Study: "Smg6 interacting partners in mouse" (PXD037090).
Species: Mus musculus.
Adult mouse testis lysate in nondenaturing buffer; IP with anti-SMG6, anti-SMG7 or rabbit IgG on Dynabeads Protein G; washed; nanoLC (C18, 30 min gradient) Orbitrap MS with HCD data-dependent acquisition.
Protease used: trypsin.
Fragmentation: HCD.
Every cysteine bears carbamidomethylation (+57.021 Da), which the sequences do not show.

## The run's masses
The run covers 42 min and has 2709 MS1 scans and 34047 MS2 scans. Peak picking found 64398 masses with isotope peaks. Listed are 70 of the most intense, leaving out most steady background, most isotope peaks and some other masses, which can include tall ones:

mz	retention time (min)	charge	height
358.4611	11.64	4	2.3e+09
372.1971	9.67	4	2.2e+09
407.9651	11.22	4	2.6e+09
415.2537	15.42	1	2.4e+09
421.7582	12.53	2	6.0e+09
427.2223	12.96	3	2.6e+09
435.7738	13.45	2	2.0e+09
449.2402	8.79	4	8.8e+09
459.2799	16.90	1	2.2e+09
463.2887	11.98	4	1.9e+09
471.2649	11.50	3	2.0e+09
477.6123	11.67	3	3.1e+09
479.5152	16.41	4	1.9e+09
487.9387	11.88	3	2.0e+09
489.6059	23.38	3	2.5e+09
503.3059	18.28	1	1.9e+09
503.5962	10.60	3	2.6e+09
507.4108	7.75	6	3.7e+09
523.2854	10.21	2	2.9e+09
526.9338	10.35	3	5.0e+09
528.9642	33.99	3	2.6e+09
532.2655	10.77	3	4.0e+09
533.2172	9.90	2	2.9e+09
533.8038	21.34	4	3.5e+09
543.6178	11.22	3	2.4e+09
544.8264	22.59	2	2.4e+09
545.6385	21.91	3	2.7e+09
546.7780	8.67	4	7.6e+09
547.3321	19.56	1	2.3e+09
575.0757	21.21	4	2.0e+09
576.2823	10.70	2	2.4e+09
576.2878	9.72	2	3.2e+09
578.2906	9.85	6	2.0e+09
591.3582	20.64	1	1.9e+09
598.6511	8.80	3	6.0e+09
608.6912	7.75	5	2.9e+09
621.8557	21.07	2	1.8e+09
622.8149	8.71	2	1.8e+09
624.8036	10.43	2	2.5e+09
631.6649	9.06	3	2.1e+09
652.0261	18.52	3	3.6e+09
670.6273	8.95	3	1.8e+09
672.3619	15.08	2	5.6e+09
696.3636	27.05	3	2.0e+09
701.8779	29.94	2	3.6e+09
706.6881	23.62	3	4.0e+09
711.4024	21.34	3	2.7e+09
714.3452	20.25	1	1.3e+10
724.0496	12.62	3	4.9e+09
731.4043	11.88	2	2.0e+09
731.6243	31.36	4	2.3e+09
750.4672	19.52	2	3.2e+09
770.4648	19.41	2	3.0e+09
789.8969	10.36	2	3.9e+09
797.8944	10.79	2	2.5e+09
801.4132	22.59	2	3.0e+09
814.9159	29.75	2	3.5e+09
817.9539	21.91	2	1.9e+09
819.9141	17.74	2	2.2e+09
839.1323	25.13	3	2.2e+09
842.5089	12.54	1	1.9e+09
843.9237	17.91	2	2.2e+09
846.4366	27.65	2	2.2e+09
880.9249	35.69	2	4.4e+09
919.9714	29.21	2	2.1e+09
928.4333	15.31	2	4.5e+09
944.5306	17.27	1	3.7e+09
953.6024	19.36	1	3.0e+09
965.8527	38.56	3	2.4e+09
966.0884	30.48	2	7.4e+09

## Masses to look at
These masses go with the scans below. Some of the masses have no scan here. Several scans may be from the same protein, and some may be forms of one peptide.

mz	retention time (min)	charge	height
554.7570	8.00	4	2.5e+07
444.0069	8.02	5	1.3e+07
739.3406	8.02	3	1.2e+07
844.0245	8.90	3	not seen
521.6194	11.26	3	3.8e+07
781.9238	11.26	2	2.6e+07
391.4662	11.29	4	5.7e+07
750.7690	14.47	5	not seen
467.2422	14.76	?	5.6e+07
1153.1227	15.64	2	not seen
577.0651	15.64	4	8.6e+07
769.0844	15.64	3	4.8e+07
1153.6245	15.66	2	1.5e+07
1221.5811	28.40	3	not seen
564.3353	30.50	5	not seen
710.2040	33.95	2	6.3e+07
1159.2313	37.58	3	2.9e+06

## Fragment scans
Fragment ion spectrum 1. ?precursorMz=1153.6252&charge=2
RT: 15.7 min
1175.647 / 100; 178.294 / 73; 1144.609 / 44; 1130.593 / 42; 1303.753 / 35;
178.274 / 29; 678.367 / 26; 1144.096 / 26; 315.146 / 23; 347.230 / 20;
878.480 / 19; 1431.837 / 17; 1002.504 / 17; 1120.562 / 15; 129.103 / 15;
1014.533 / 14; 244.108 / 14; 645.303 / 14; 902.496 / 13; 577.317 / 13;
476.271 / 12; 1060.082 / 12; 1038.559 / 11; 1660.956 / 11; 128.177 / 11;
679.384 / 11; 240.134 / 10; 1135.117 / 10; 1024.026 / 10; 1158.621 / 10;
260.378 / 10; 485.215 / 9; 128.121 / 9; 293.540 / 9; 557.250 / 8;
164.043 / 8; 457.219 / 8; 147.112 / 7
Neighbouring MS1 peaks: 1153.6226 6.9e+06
Proposed peptide: WGASTAATQKKPSISITTESLK as its M+1 isotope, probability 0.99
From: Apoptotic chromatin condensation inducer in the nucleus (Acin1, Q9JIX8)
Interpreted peaks:
ion	m/z
y1	147.112
y3	347.230
y4	476.271
y5	577.317
y6	678.367
y8	878.480
y11	1175.647
y12	1303.753
y13	1431.837
y15	1660.956
y21 2+	1060.082
b2	244.108
b3	315.146
b7	645.303
b10	1002.504
b11	1130.593
y1-H2O	129.103
y11-NH3	1158.621
b5-H2O	485.215
b20-H2O 2+	1014.533
precursor-NH3 2+	1144.609

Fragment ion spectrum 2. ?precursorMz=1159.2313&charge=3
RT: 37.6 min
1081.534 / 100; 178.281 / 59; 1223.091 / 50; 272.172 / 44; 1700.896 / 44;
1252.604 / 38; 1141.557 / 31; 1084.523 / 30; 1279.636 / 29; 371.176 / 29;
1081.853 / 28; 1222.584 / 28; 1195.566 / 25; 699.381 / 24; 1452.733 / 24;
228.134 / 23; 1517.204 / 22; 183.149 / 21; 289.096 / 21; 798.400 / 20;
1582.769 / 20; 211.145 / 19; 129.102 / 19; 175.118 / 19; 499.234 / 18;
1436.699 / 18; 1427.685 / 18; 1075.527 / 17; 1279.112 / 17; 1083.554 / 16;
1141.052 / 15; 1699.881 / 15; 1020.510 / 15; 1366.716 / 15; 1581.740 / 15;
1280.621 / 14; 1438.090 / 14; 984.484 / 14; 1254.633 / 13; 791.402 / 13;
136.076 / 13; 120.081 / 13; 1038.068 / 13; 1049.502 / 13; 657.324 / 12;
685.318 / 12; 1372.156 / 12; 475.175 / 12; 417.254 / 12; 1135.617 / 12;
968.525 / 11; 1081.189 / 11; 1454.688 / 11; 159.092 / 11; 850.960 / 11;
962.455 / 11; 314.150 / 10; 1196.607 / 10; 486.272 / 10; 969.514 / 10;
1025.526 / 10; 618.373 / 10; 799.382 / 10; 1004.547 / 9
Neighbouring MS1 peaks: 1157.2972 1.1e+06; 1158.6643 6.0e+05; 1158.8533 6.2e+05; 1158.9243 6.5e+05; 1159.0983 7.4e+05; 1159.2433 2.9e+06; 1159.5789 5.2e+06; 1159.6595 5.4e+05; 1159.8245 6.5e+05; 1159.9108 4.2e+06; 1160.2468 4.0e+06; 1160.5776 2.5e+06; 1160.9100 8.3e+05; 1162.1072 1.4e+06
Proposed peptide: FSPLCQWLYLEAADTVESLGNPGHEEFLPR, probability 0.90
From: Ubiquitin-like modifier-activating enzyme 6 (Uba6, Q8C7R4)
Interpreted peaks:
ion	m/z
y1	175.118
y2	272.172
y8	984.484
y9	1081.534
y11	1252.604
y13	1452.733
y14	1581.740
y14 2+	791.402
y20 2+	1084.523
y21 2+	1141.052
y22 2+	1222.584
y23 2+	1279.112
y24 2+	1372.156
y28 3+	1081.189
b9	1195.566
y20-H2O 2+	1075.527
y25-NH3 2+	1427.685
b3-H2O	314.150
int(PLC)	371.176
int(CQW)	475.175
int(PLCQ)	499.234
immonium F	120.081
immonium Y	136.076
immonium W	159.092
y21 2+ M+1	1141.557
y22 2+ M+1	1223.091

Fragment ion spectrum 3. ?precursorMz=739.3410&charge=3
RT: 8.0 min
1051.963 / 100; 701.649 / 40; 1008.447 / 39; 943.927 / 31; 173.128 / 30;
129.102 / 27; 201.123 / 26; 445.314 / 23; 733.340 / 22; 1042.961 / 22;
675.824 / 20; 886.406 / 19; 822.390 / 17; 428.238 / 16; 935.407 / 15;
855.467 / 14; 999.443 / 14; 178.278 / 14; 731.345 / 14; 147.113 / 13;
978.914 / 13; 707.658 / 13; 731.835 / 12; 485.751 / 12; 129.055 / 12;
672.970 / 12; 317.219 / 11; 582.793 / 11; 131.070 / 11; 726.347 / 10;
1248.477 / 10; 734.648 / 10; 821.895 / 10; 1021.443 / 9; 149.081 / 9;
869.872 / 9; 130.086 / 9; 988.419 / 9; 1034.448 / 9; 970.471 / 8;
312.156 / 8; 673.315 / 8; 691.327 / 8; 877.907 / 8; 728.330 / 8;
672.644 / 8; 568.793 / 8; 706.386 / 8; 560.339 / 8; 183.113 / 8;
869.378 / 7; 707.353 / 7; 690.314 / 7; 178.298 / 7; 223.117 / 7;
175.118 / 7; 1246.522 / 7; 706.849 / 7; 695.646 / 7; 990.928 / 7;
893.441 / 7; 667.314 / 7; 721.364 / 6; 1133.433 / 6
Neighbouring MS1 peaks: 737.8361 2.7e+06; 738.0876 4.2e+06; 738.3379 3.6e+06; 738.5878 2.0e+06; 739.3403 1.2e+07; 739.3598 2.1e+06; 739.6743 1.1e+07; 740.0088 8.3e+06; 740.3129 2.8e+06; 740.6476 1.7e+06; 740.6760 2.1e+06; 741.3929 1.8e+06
Proposed peptide: ISEDETERNGDDGTHDKGLK, probability 0.99
From: Apoptotic chromatin condensation inducer in the nucleus (Acin1, Q9JIX8)
Interpreted peaks:
ion	m/z
y1	147.113
y3	317.219
y4	445.314
y5	560.339
y8	855.467
y8 2+	428.238
y9 2+	485.751
y13 2+	706.849
y15 2+	821.895
y16 2+	886.406
y17 2+	943.927
y18 2+	1008.447
y19 2+	1051.963
y19 3+	701.649
b2	201.123
b11	1246.522
b18 2+	978.914
y1-H2O	129.102
y1-NH3	130.086
y16-NH3 2+	877.907
y17-NH3 2+	935.407
y18-H2O 2+	999.443
y19-H2O 2+	1042.961
b2-H2O	183.113
b3-H2O	312.156
a2	173.128
precursor-H2O 3+	733.340
y13 2+ M+1	707.353
y15 2+ M+1	822.390

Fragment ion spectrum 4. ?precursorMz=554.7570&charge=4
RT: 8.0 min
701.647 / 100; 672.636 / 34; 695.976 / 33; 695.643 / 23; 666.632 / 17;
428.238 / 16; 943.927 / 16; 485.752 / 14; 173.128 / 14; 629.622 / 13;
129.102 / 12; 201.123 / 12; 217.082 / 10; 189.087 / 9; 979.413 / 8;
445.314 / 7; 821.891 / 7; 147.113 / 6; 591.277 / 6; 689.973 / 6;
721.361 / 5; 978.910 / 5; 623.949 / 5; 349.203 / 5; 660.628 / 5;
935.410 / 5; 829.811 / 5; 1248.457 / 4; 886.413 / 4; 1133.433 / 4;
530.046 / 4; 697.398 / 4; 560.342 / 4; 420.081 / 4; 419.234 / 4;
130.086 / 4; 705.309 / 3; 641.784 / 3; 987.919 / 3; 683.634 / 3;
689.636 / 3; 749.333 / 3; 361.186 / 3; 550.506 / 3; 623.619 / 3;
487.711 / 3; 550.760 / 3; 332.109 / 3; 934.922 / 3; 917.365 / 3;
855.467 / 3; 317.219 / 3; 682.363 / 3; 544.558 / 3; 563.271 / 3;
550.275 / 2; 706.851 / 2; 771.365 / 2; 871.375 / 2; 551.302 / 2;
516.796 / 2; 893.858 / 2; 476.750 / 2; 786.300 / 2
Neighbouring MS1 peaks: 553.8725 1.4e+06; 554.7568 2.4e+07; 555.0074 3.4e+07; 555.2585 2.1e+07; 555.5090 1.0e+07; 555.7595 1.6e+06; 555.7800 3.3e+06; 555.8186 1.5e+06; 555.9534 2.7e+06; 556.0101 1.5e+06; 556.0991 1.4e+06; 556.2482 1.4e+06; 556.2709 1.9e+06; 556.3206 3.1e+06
The same neutral mass as scan 3, in a different charge state and at about the same time. The peaks in common include that scan's y8, y8 2+, y9 2+, y13 2+, y15 2+, y16 2+, y17 2+ and y19 3+.
Proposed peptide: ISEDETERNGDDGTHDKGLK, probability 0.99
From: Apoptotic chromatin condensation inducer in the nucleus (Acin1, Q9JIX8)
Interpreted peaks:
ion	m/z
y1	147.113
y3	317.219
y4	445.314
y5	560.342
y6	697.398
y6 2+	349.203
y8	855.467
y8 2+	428.238
y9 2+	485.752
y13 2+	706.851
y14 2+	771.365
y15 2+	821.891
y16 2+	886.413
y16 3+	591.277
y17 2+	943.927
y17 3+	629.622
y18 3+	672.636
y19 3+	701.647
b2	201.123
b18 2+	978.910
y1-H2O	129.102
y1-NH3	130.086
y8-H2O 2+	419.234
y9-H2O 2+	476.750
y17-H2O 2+	934.922
y17-NH3 2+	935.410
a2	173.128
precursor-NH3 4+	550.506
int(SE-CO)	189.087
int(SE)	217.082
int(SED)	332.109
precursor-NH3 4+ M+1	550.760
b18 2+ M+1	979.413

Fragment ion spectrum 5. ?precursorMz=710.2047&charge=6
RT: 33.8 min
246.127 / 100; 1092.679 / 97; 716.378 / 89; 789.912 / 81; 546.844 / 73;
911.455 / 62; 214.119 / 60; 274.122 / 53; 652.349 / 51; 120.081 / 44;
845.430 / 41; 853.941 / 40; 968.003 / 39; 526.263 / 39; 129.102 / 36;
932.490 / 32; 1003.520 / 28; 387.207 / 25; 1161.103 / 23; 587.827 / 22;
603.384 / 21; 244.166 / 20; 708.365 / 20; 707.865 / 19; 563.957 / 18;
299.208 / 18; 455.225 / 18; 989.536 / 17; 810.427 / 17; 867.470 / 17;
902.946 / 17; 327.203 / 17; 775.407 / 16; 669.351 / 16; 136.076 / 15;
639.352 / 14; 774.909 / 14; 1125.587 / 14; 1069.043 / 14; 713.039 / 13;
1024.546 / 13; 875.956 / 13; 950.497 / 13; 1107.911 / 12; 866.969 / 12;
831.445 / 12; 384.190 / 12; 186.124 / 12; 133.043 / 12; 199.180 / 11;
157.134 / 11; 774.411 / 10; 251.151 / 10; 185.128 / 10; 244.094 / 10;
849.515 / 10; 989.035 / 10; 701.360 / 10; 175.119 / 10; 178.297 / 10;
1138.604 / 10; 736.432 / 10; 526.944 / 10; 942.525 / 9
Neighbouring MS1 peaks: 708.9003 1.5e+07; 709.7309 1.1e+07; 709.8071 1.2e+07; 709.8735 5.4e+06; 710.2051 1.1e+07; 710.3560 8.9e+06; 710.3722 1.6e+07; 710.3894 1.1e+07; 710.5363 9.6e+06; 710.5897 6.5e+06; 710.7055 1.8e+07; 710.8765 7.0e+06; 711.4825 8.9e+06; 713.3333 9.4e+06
Proposed peptide: CLIADFSKPEAPLEIHLAMLALDQFQENYNRKPNIR as its M+1 isotope, probability 0.90
From: Ubiquitin-like modifier-activating enzyme 6 (Uba6, Q8C7R4)
Interpreted peaks:
ion	m/z
y1	175.119
y9 2+	587.827
y10 2+	652.349
y11 2+	716.378
y12 2+	789.912
y12 3+	526.944
y13 2+	853.941
b2	274.122
b3	387.207
b17 2+	968.003
b18 2+	1003.520
b18 3+	669.351
b19 2+	1069.043
b19 3+	713.039
b20 2+	1125.587
b21 2+	1161.103
b21 3+	774.411
y11-NH3 2+	707.865
y13-NH3 2+	845.430
b16-NH3 2+	902.946
a1	133.043
a2	246.127
int(IA-CO)	157.134
int(IA)	185.128
int(DQ)	244.094
int(IH)	251.151
immonium F	120.081
immonium Y	136.076
y11-NH3 2+ M+1	708.365

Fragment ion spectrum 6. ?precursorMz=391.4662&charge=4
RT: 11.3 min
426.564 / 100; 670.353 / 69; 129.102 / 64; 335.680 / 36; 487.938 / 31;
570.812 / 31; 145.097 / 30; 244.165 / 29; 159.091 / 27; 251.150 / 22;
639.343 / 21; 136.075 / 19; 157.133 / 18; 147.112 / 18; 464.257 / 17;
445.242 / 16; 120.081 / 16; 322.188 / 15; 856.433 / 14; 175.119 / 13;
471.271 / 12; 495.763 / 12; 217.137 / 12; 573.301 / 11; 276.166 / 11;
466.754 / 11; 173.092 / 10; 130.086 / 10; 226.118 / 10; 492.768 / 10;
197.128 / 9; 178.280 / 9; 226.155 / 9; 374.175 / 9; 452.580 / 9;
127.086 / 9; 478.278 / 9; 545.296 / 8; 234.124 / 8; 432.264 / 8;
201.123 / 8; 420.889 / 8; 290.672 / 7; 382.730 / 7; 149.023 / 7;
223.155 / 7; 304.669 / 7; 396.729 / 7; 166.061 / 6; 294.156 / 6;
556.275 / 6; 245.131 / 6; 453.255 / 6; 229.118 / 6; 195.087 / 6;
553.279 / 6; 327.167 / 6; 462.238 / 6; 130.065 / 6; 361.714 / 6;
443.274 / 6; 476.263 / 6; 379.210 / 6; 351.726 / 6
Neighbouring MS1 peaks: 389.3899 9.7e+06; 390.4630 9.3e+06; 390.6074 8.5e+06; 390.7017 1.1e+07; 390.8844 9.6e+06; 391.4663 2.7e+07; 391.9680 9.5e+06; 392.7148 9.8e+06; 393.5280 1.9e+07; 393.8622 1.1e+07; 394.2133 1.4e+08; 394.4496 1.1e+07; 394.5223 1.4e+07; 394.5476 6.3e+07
Proposed peptide: TALHGVKWPQSNPK, probability 0.99
From: Apoptotic chromatin condensation inducer in the nucleus (Acin1, Q9JIX8)
Interpreted peaks:
ion	m/z
y1	147.112
y2	244.165
y4	445.242
y5	573.301
y6	670.353
y6 2+	335.680
y7	856.433
y8 2+	492.768
y10 2+	570.812
y11 2+	639.343
y11 3+	426.564
y12 3+	464.257
y13 3+	487.938
b2	173.092
y1-H2O	129.102
y1-NH3	130.086
y2-H2O	226.155
y5-NH3	556.275
y6-NH3 2+	327.167
a2	145.097
int(HG)	195.087
int(LH-CO)	223.155
int(PQ)	226.118
int(LH)	251.150
int(HGV)	294.156
int(ALH)	322.188
int(ALHG)	379.210
int(GVKW)	471.271
immonium W	159.091

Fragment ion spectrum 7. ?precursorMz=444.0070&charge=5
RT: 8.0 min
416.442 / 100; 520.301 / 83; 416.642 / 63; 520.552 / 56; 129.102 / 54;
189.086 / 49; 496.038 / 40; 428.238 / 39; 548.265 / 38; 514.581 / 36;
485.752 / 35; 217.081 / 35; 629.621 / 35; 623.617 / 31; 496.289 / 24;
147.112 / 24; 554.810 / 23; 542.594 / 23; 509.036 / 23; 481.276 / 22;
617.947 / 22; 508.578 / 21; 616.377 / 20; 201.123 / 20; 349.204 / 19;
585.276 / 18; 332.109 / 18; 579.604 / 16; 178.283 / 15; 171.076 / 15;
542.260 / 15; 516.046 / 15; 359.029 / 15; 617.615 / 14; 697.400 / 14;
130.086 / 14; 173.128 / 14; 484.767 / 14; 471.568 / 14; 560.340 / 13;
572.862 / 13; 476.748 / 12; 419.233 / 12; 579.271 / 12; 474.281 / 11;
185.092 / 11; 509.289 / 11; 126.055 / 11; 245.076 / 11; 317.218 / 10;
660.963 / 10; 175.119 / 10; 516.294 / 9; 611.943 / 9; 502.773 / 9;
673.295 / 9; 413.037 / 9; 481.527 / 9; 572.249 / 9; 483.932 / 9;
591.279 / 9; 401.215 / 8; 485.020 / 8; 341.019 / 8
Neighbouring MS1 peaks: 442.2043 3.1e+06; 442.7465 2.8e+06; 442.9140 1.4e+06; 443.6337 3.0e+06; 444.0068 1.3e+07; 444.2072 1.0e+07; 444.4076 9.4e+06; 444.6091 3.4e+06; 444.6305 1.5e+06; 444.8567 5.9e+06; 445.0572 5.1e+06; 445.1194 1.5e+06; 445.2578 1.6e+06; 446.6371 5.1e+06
Same neutral mass as scan 4, at another charge and at about the same time. Shared peaks include that scan's y3, y5, y6, y6 2+, y8 2+, y9 2+, y16 3+ and y17 3+.
Proposed peptide: ISEDETERNGDDGTHDKGLK, probability 0.99
From: Apoptotic chromatin condensation inducer in the nucleus (Acin1, Q9JIX8)
Interpreted peaks:
ion	m/z
y1	147.112
y3	317.218
y5	560.340
y6	697.400
y6 2+	349.204
y8 2+	428.238
y9 2+	485.752
y13 3+	471.568
y14 3+	514.581
y15 3+	548.265
y16 3+	591.279
y17 3+	629.621
b2	201.123
y1-H2O	129.102
y1-NH3	130.086
y8-H2O 2+	419.233
y9-H2O 2+	476.748
a2	173.128
int(SED)	332.109

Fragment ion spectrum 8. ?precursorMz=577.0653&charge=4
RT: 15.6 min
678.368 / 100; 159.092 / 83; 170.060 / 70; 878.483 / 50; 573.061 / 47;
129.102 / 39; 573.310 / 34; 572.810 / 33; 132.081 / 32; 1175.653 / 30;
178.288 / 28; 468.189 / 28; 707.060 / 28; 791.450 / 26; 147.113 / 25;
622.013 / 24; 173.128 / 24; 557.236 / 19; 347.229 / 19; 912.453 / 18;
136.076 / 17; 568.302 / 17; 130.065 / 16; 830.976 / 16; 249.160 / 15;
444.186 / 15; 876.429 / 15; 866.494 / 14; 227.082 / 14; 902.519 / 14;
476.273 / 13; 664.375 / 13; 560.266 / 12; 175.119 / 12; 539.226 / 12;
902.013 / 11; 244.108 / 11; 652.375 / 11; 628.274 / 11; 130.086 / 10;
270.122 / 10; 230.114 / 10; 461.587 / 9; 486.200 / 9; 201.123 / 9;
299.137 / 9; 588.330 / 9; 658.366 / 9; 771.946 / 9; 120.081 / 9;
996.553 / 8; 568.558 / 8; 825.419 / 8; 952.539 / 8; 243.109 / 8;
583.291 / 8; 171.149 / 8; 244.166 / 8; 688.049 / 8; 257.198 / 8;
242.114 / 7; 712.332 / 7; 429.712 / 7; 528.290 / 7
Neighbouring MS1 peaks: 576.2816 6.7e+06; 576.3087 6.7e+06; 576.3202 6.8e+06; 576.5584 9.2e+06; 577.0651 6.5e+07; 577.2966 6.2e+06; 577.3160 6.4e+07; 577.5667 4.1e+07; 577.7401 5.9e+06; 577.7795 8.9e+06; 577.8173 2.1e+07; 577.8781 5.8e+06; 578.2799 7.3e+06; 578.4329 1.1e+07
Proposed peptide: WGASTAATQKKPSISITTESLK, probability 0.99
From: Apoptotic chromatin condensation inducer in the nucleus (Acin1, Q9JIX8)
Interpreted peaks:
ion	m/z
y1	147.113
y3	347.229
y4	476.273
y6	678.368
y7	791.450
y8	878.483
y11	1175.653
y11 2+	588.330
y12 2+	652.375
y15 2+	830.976
y16 2+	866.494
y17 2+	902.013
y18 2+	952.539
y19 3+	664.375
y20 3+	688.049
y21 3+	707.060
b2	244.108
y1-H2O	129.102
y1-NH3	130.086
y14-NH3 2+	771.946
precursor-NH3 4+	572.810
int(SI-CO)	173.128
int(SI)	201.123
int(TQ)	230.114
int(KK)	257.198
immonium W	159.092
precursor-NH3 4+ M+1	573.061
precursor-NH3 4+ M+2	573.310
y17 2+ M+1	902.519
Probable second peptide in the scan: NQSLEFSAMK, charge 2, m/z 577.78; its peaks: b2 243.109, y5 583.291, y6 712.332, y7 825.419, y8 912.453

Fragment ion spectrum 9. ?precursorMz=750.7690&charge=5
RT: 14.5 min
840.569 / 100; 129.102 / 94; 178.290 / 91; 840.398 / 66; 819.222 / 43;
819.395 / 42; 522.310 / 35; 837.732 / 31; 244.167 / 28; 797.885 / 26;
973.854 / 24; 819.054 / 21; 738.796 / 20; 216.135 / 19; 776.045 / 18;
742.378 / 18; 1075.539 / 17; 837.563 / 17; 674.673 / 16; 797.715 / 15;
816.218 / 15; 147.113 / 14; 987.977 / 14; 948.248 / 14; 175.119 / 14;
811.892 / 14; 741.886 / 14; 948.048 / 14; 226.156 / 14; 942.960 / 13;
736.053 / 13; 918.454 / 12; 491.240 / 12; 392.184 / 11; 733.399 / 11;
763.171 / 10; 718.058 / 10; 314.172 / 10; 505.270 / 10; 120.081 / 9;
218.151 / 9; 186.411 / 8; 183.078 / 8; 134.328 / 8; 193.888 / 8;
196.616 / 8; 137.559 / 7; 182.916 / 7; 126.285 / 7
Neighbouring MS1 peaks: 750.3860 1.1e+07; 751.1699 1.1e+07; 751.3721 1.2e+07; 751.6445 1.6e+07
Proposed peptide: not identified

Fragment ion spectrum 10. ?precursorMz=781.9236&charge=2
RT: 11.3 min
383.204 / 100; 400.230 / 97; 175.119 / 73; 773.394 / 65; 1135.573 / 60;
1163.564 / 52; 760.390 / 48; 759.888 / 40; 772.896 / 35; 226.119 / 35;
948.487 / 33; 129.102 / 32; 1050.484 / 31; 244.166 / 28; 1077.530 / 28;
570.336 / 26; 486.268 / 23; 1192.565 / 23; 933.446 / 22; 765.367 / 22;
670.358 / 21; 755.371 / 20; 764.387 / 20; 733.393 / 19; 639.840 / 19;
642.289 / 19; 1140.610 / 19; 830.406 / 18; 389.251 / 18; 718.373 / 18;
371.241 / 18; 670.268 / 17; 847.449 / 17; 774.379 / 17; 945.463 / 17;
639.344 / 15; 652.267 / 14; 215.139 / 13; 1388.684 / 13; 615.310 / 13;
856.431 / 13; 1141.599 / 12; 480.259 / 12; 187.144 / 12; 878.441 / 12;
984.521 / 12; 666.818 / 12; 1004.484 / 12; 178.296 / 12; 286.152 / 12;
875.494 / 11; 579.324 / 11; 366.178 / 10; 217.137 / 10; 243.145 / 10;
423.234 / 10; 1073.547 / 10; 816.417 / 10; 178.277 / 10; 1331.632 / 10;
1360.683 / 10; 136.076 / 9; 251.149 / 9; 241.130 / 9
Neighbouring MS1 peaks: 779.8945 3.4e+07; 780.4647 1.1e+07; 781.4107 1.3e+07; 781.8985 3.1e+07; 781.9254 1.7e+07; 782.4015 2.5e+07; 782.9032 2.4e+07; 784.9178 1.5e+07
The same neutral mass as scan 6, in a different charge state and at about the same time. The peaks in common include scan 6's y2, y6, y7 and y11 2+.
Proposed peptide: TALHGVKWPQSNPK, probability 0.90
From: Apoptotic chromatin condensation inducer in the nucleus (Acin1, Q9JIX8)
Interpreted peaks:
ion	m/z
y2	244.166
y6	670.358
y7	856.431
y8	984.521
y10	1140.610
y11 2+	639.344
b4	423.234
b5	480.259
b6	579.324
y1-H2O	129.102
b8-H2O	875.494
y11 2+ M+1	639.840
Probable second peptide in the scan: LTRDETNYGIPQR, charge 2, m/z 781.90; its peaks: y1 175.119, b2 215.139, b3 371.241, y3 400.230, b4 486.268, y5 570.336, b5 615.310, y8 948.487, b9 1050.484, y9 1077.530, b10 1163.564, y10 1192.565, b12 1388.684

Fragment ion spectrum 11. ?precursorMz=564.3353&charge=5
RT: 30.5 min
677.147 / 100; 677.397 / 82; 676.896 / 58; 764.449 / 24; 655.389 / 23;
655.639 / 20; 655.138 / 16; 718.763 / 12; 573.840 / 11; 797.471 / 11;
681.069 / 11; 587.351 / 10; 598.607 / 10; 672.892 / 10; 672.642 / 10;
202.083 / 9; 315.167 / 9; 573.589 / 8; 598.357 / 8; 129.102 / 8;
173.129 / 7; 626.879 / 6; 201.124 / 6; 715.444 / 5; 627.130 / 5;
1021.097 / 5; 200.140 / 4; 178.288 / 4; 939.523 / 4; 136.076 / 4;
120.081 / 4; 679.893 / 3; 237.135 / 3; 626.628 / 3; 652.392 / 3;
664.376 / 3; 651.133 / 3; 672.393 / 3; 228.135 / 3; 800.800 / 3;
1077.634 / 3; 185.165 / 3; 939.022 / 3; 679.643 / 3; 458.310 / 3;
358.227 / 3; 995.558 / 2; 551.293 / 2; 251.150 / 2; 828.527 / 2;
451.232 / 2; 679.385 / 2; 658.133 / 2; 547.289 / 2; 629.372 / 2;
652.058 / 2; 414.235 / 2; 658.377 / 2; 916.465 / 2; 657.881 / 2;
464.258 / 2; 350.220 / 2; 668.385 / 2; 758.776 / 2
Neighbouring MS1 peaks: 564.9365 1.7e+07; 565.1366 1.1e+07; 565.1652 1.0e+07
Proposed peptide: ISNIVHISNLVRPFTLGQLKELLGR, probability 0.90
From: Apoptotic chromatin condensation inducer in the nucleus (Acin1, Q9JIX8)
Interpreted peaks:
ion	m/z
y4	458.310
y5	587.351
y6	715.444
y6 2+	358.227
y7	828.527
y17 3+	652.058
y18 2+	1021.097
y18 3+	681.069
y19 2+	1077.634
y19 3+	718.763
y20 3+	764.449
y21 3+	797.471
b2	201.124
b3	315.167
b6	664.376
b18 2+	995.558
a2	173.129
int(IVH)	350.220
int(SNIV)	414.235
int(NIVH)	464.258
immonium F	120.081
y17 3+ M+1	652.392

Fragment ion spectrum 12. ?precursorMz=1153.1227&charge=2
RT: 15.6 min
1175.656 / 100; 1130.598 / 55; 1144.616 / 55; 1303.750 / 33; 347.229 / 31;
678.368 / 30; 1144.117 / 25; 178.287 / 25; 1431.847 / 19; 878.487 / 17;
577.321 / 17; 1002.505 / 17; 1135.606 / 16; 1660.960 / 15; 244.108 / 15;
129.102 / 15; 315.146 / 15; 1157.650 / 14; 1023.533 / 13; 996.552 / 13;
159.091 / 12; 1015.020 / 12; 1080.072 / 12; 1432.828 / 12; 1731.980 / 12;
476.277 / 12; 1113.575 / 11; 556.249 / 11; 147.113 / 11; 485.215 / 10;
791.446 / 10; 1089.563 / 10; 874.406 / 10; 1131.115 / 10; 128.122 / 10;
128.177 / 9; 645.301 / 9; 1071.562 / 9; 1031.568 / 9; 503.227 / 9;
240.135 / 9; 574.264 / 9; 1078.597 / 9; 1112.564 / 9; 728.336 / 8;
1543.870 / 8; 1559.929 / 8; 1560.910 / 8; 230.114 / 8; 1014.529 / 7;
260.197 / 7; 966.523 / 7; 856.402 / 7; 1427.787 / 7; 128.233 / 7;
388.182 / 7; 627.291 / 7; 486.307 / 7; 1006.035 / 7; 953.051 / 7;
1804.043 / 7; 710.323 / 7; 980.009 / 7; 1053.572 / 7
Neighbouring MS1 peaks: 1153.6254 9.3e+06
The same neutral mass as scan 8, at another charge and at about the same time. The peaks in common include that scan's b2, y1, y3, y4, y6, y7, y8 and y11.
Proposed peptide: WGASTAATQKKPSISITTESLK, probability 0.95
From: Apoptotic chromatin condensation inducer in the nucleus (Acin1, Q9JIX8)
Interpreted peaks:
ion	m/z
y1	147.113
y2	260.197
y3	347.229
y4	476.277
y5	577.321
y6	678.368
y7	791.446
y8	878.487
y10	1078.597
y11	1175.656
y12	1303.750
y13	1431.847
y15	1660.960
y16	1731.980
y20 2+	1031.568
b2	244.108
b3	315.146
b5	503.227
b6	574.264
b7	645.301
b9	874.406
b10	1002.505
b11	1130.598
b19 2+	980.009
b20 2+	1023.533
b21 2+	1080.072
y1-H2O	129.102
y11-H2O	1157.650
b5-H2O	485.215
b6-H2O	556.249
b7-H2O	627.291
b8-H2O	728.336
b9-H2O	856.402
b11-NH3	1113.575
b20-H2O 2+	1014.529
b20-NH3 2+	1015.020
b21-NH3 2+	1071.562
precursor-H2O 2+	1144.117
precursor-NH3 2+	1144.616
int(TQ)	230.114
int(TQKK)	486.307
immonium W	159.091

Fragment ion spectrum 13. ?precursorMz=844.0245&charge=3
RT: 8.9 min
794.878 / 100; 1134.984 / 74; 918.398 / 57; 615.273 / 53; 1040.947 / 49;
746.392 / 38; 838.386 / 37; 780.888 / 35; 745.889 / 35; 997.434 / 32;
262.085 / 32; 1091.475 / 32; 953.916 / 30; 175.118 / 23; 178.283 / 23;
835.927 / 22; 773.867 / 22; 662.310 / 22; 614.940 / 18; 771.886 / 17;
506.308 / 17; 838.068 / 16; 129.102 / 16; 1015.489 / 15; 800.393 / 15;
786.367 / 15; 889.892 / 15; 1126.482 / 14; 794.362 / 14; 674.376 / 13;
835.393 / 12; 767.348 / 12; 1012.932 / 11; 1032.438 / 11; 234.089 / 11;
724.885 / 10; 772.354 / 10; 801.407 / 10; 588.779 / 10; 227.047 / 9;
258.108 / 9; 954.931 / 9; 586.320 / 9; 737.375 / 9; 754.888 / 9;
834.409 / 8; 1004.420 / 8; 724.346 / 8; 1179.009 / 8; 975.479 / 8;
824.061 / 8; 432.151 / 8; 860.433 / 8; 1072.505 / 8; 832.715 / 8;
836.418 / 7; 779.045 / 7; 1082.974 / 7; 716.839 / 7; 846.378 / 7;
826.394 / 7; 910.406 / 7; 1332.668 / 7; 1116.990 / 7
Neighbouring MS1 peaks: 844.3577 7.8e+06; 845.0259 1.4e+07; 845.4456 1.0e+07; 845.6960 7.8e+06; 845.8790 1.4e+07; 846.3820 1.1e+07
Proposed peptide: TCSTSSAGSNNSAEGAGLTDNGCRR, probability 0.90
From: Telomerase-binding protein EST1A (Smg6, P61406)
Interpreted peaks:
ion	m/z
y1	175.118
y5	662.310
y11 2+	588.779
y16 2+	846.378
y17 2+	889.892
y18 2+	918.398
y19 2+	953.916
y20 2+	997.434
y21 2+	1040.947
y22 2+	1091.475
y23 2+	1134.984
b2	262.085
y21-NH3 2+	1032.438
y22-NH3 2+	1082.974
y23-NH3 2+	1126.482
b4-H2O	432.151
a2	234.089
int(AEG)	258.108

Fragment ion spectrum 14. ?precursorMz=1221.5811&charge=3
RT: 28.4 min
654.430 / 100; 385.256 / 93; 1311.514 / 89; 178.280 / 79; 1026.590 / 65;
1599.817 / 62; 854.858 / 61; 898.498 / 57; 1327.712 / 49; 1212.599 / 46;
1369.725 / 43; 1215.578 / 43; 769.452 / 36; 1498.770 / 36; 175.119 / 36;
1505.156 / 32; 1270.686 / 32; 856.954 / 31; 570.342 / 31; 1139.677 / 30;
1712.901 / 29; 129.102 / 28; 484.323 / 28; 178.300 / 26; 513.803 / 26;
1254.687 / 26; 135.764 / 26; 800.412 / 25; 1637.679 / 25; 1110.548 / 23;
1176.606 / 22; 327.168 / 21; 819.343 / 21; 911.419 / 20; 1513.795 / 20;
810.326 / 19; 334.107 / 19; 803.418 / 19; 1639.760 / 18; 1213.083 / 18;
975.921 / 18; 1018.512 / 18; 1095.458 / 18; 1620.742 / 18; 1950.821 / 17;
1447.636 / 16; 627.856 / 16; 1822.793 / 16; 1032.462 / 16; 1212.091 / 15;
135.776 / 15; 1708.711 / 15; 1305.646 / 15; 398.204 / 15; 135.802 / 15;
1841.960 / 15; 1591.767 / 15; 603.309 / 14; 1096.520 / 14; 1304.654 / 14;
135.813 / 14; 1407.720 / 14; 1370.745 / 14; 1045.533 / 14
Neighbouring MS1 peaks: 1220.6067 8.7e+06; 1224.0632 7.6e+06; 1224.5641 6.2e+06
Proposed peptide: SMDFEEAERSEPTQALELTEDDIKEDGIVPLR, probability 0.99
From: Thioredoxin-like protein 1 (Txnl1, Q8CDN6)
Interpreted peaks:
ion	m/z
y1	175.119
y3	385.256
y4	484.323
y6	654.430
y7	769.452
y8	898.498
y9	1026.590
y9 2+	513.803
y10	1139.677
y10 2+	570.342
y11	1254.687
y11 2+	627.856
y12	1369.725
y13	1498.770
y14	1599.817
y14 2+	800.412
y15	1712.901
y15 2+	856.954
y16	1841.960
y21 2+	1176.606
y28 2+	1591.767
y29 3+	1110.548
b3	334.107
b11	1311.514
b14	1637.679
b14 2+	819.343
b15	1708.711
b15 2+	854.858
b17	1950.821
b17 2+	975.921
b18 2+	1032.462
b25 2+	1447.636
b26 2+	1505.156
b29 2+	1639.760
b14-H2O 2+	810.326
precursor-H2O 3+	1215.578
int(PTQ)	327.168
int(PTQA)	398.204

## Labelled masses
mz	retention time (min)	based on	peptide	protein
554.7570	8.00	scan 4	ISEDETERNGDDGTHDKGLK	Acin1
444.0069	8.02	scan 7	ISEDETERNGDDGTHDKGLK	Acin1
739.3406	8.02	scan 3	ISEDETERNGDDGTHDKGLK	Acin1
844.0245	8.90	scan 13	TCSTSSAGSNNSAEGAGLTDNGCRR	Smg6
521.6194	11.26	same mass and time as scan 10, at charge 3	TALHGVKWPQSNPK	Acin1
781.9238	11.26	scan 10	TALHGVKWPQSNPK	Acin1
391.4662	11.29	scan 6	TALHGVKWPQSNPK	Acin1
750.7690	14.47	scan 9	unlabelled	-
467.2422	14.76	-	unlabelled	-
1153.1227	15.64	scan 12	WGASTAATQKKPSISITTESLK	Acin1
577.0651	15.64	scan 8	WGASTAATQKKPSISITTESLK	Acin1
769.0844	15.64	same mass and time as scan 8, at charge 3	WGASTAATQKKPSISITTESLK	Acin1
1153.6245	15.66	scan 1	WGASTAATQKKPSISITTESLK as its M+1 isotope	Acin1
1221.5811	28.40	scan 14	SMDFEEAERSEPTQALELTEDDIKEDGIVPLR	Txnl1
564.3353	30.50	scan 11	ISNIVHISNLVRPFTLGQLKELLGR	Acin1
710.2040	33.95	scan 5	CLIADFSKPEAPLEIHLAMLALDQFQENYNRKPNIR as its M+1 isotope	Uba6
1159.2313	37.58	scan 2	FSPLCQWLYLEAADTVESLGNPGHEEFLPR	Uba6

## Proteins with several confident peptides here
- Scans 1, 3, 4, 6, 7, 8, 10, 11 and 12: 4 peptides of Apoptotic chromatin condensation inducer in the nucleus (Acin1, Q9JIX8). These scans cover residues 851-872, 897-916, 1009-1033 and 1066-1079 of its 1338 residues.
- Scans 2 and 5: 2 peptides of Ubiquitin-like modifier-activating enzyme 6 (Uba6, Q8C7R4). These scans cover residues 311-346 and 410-439 of its 1053 residues.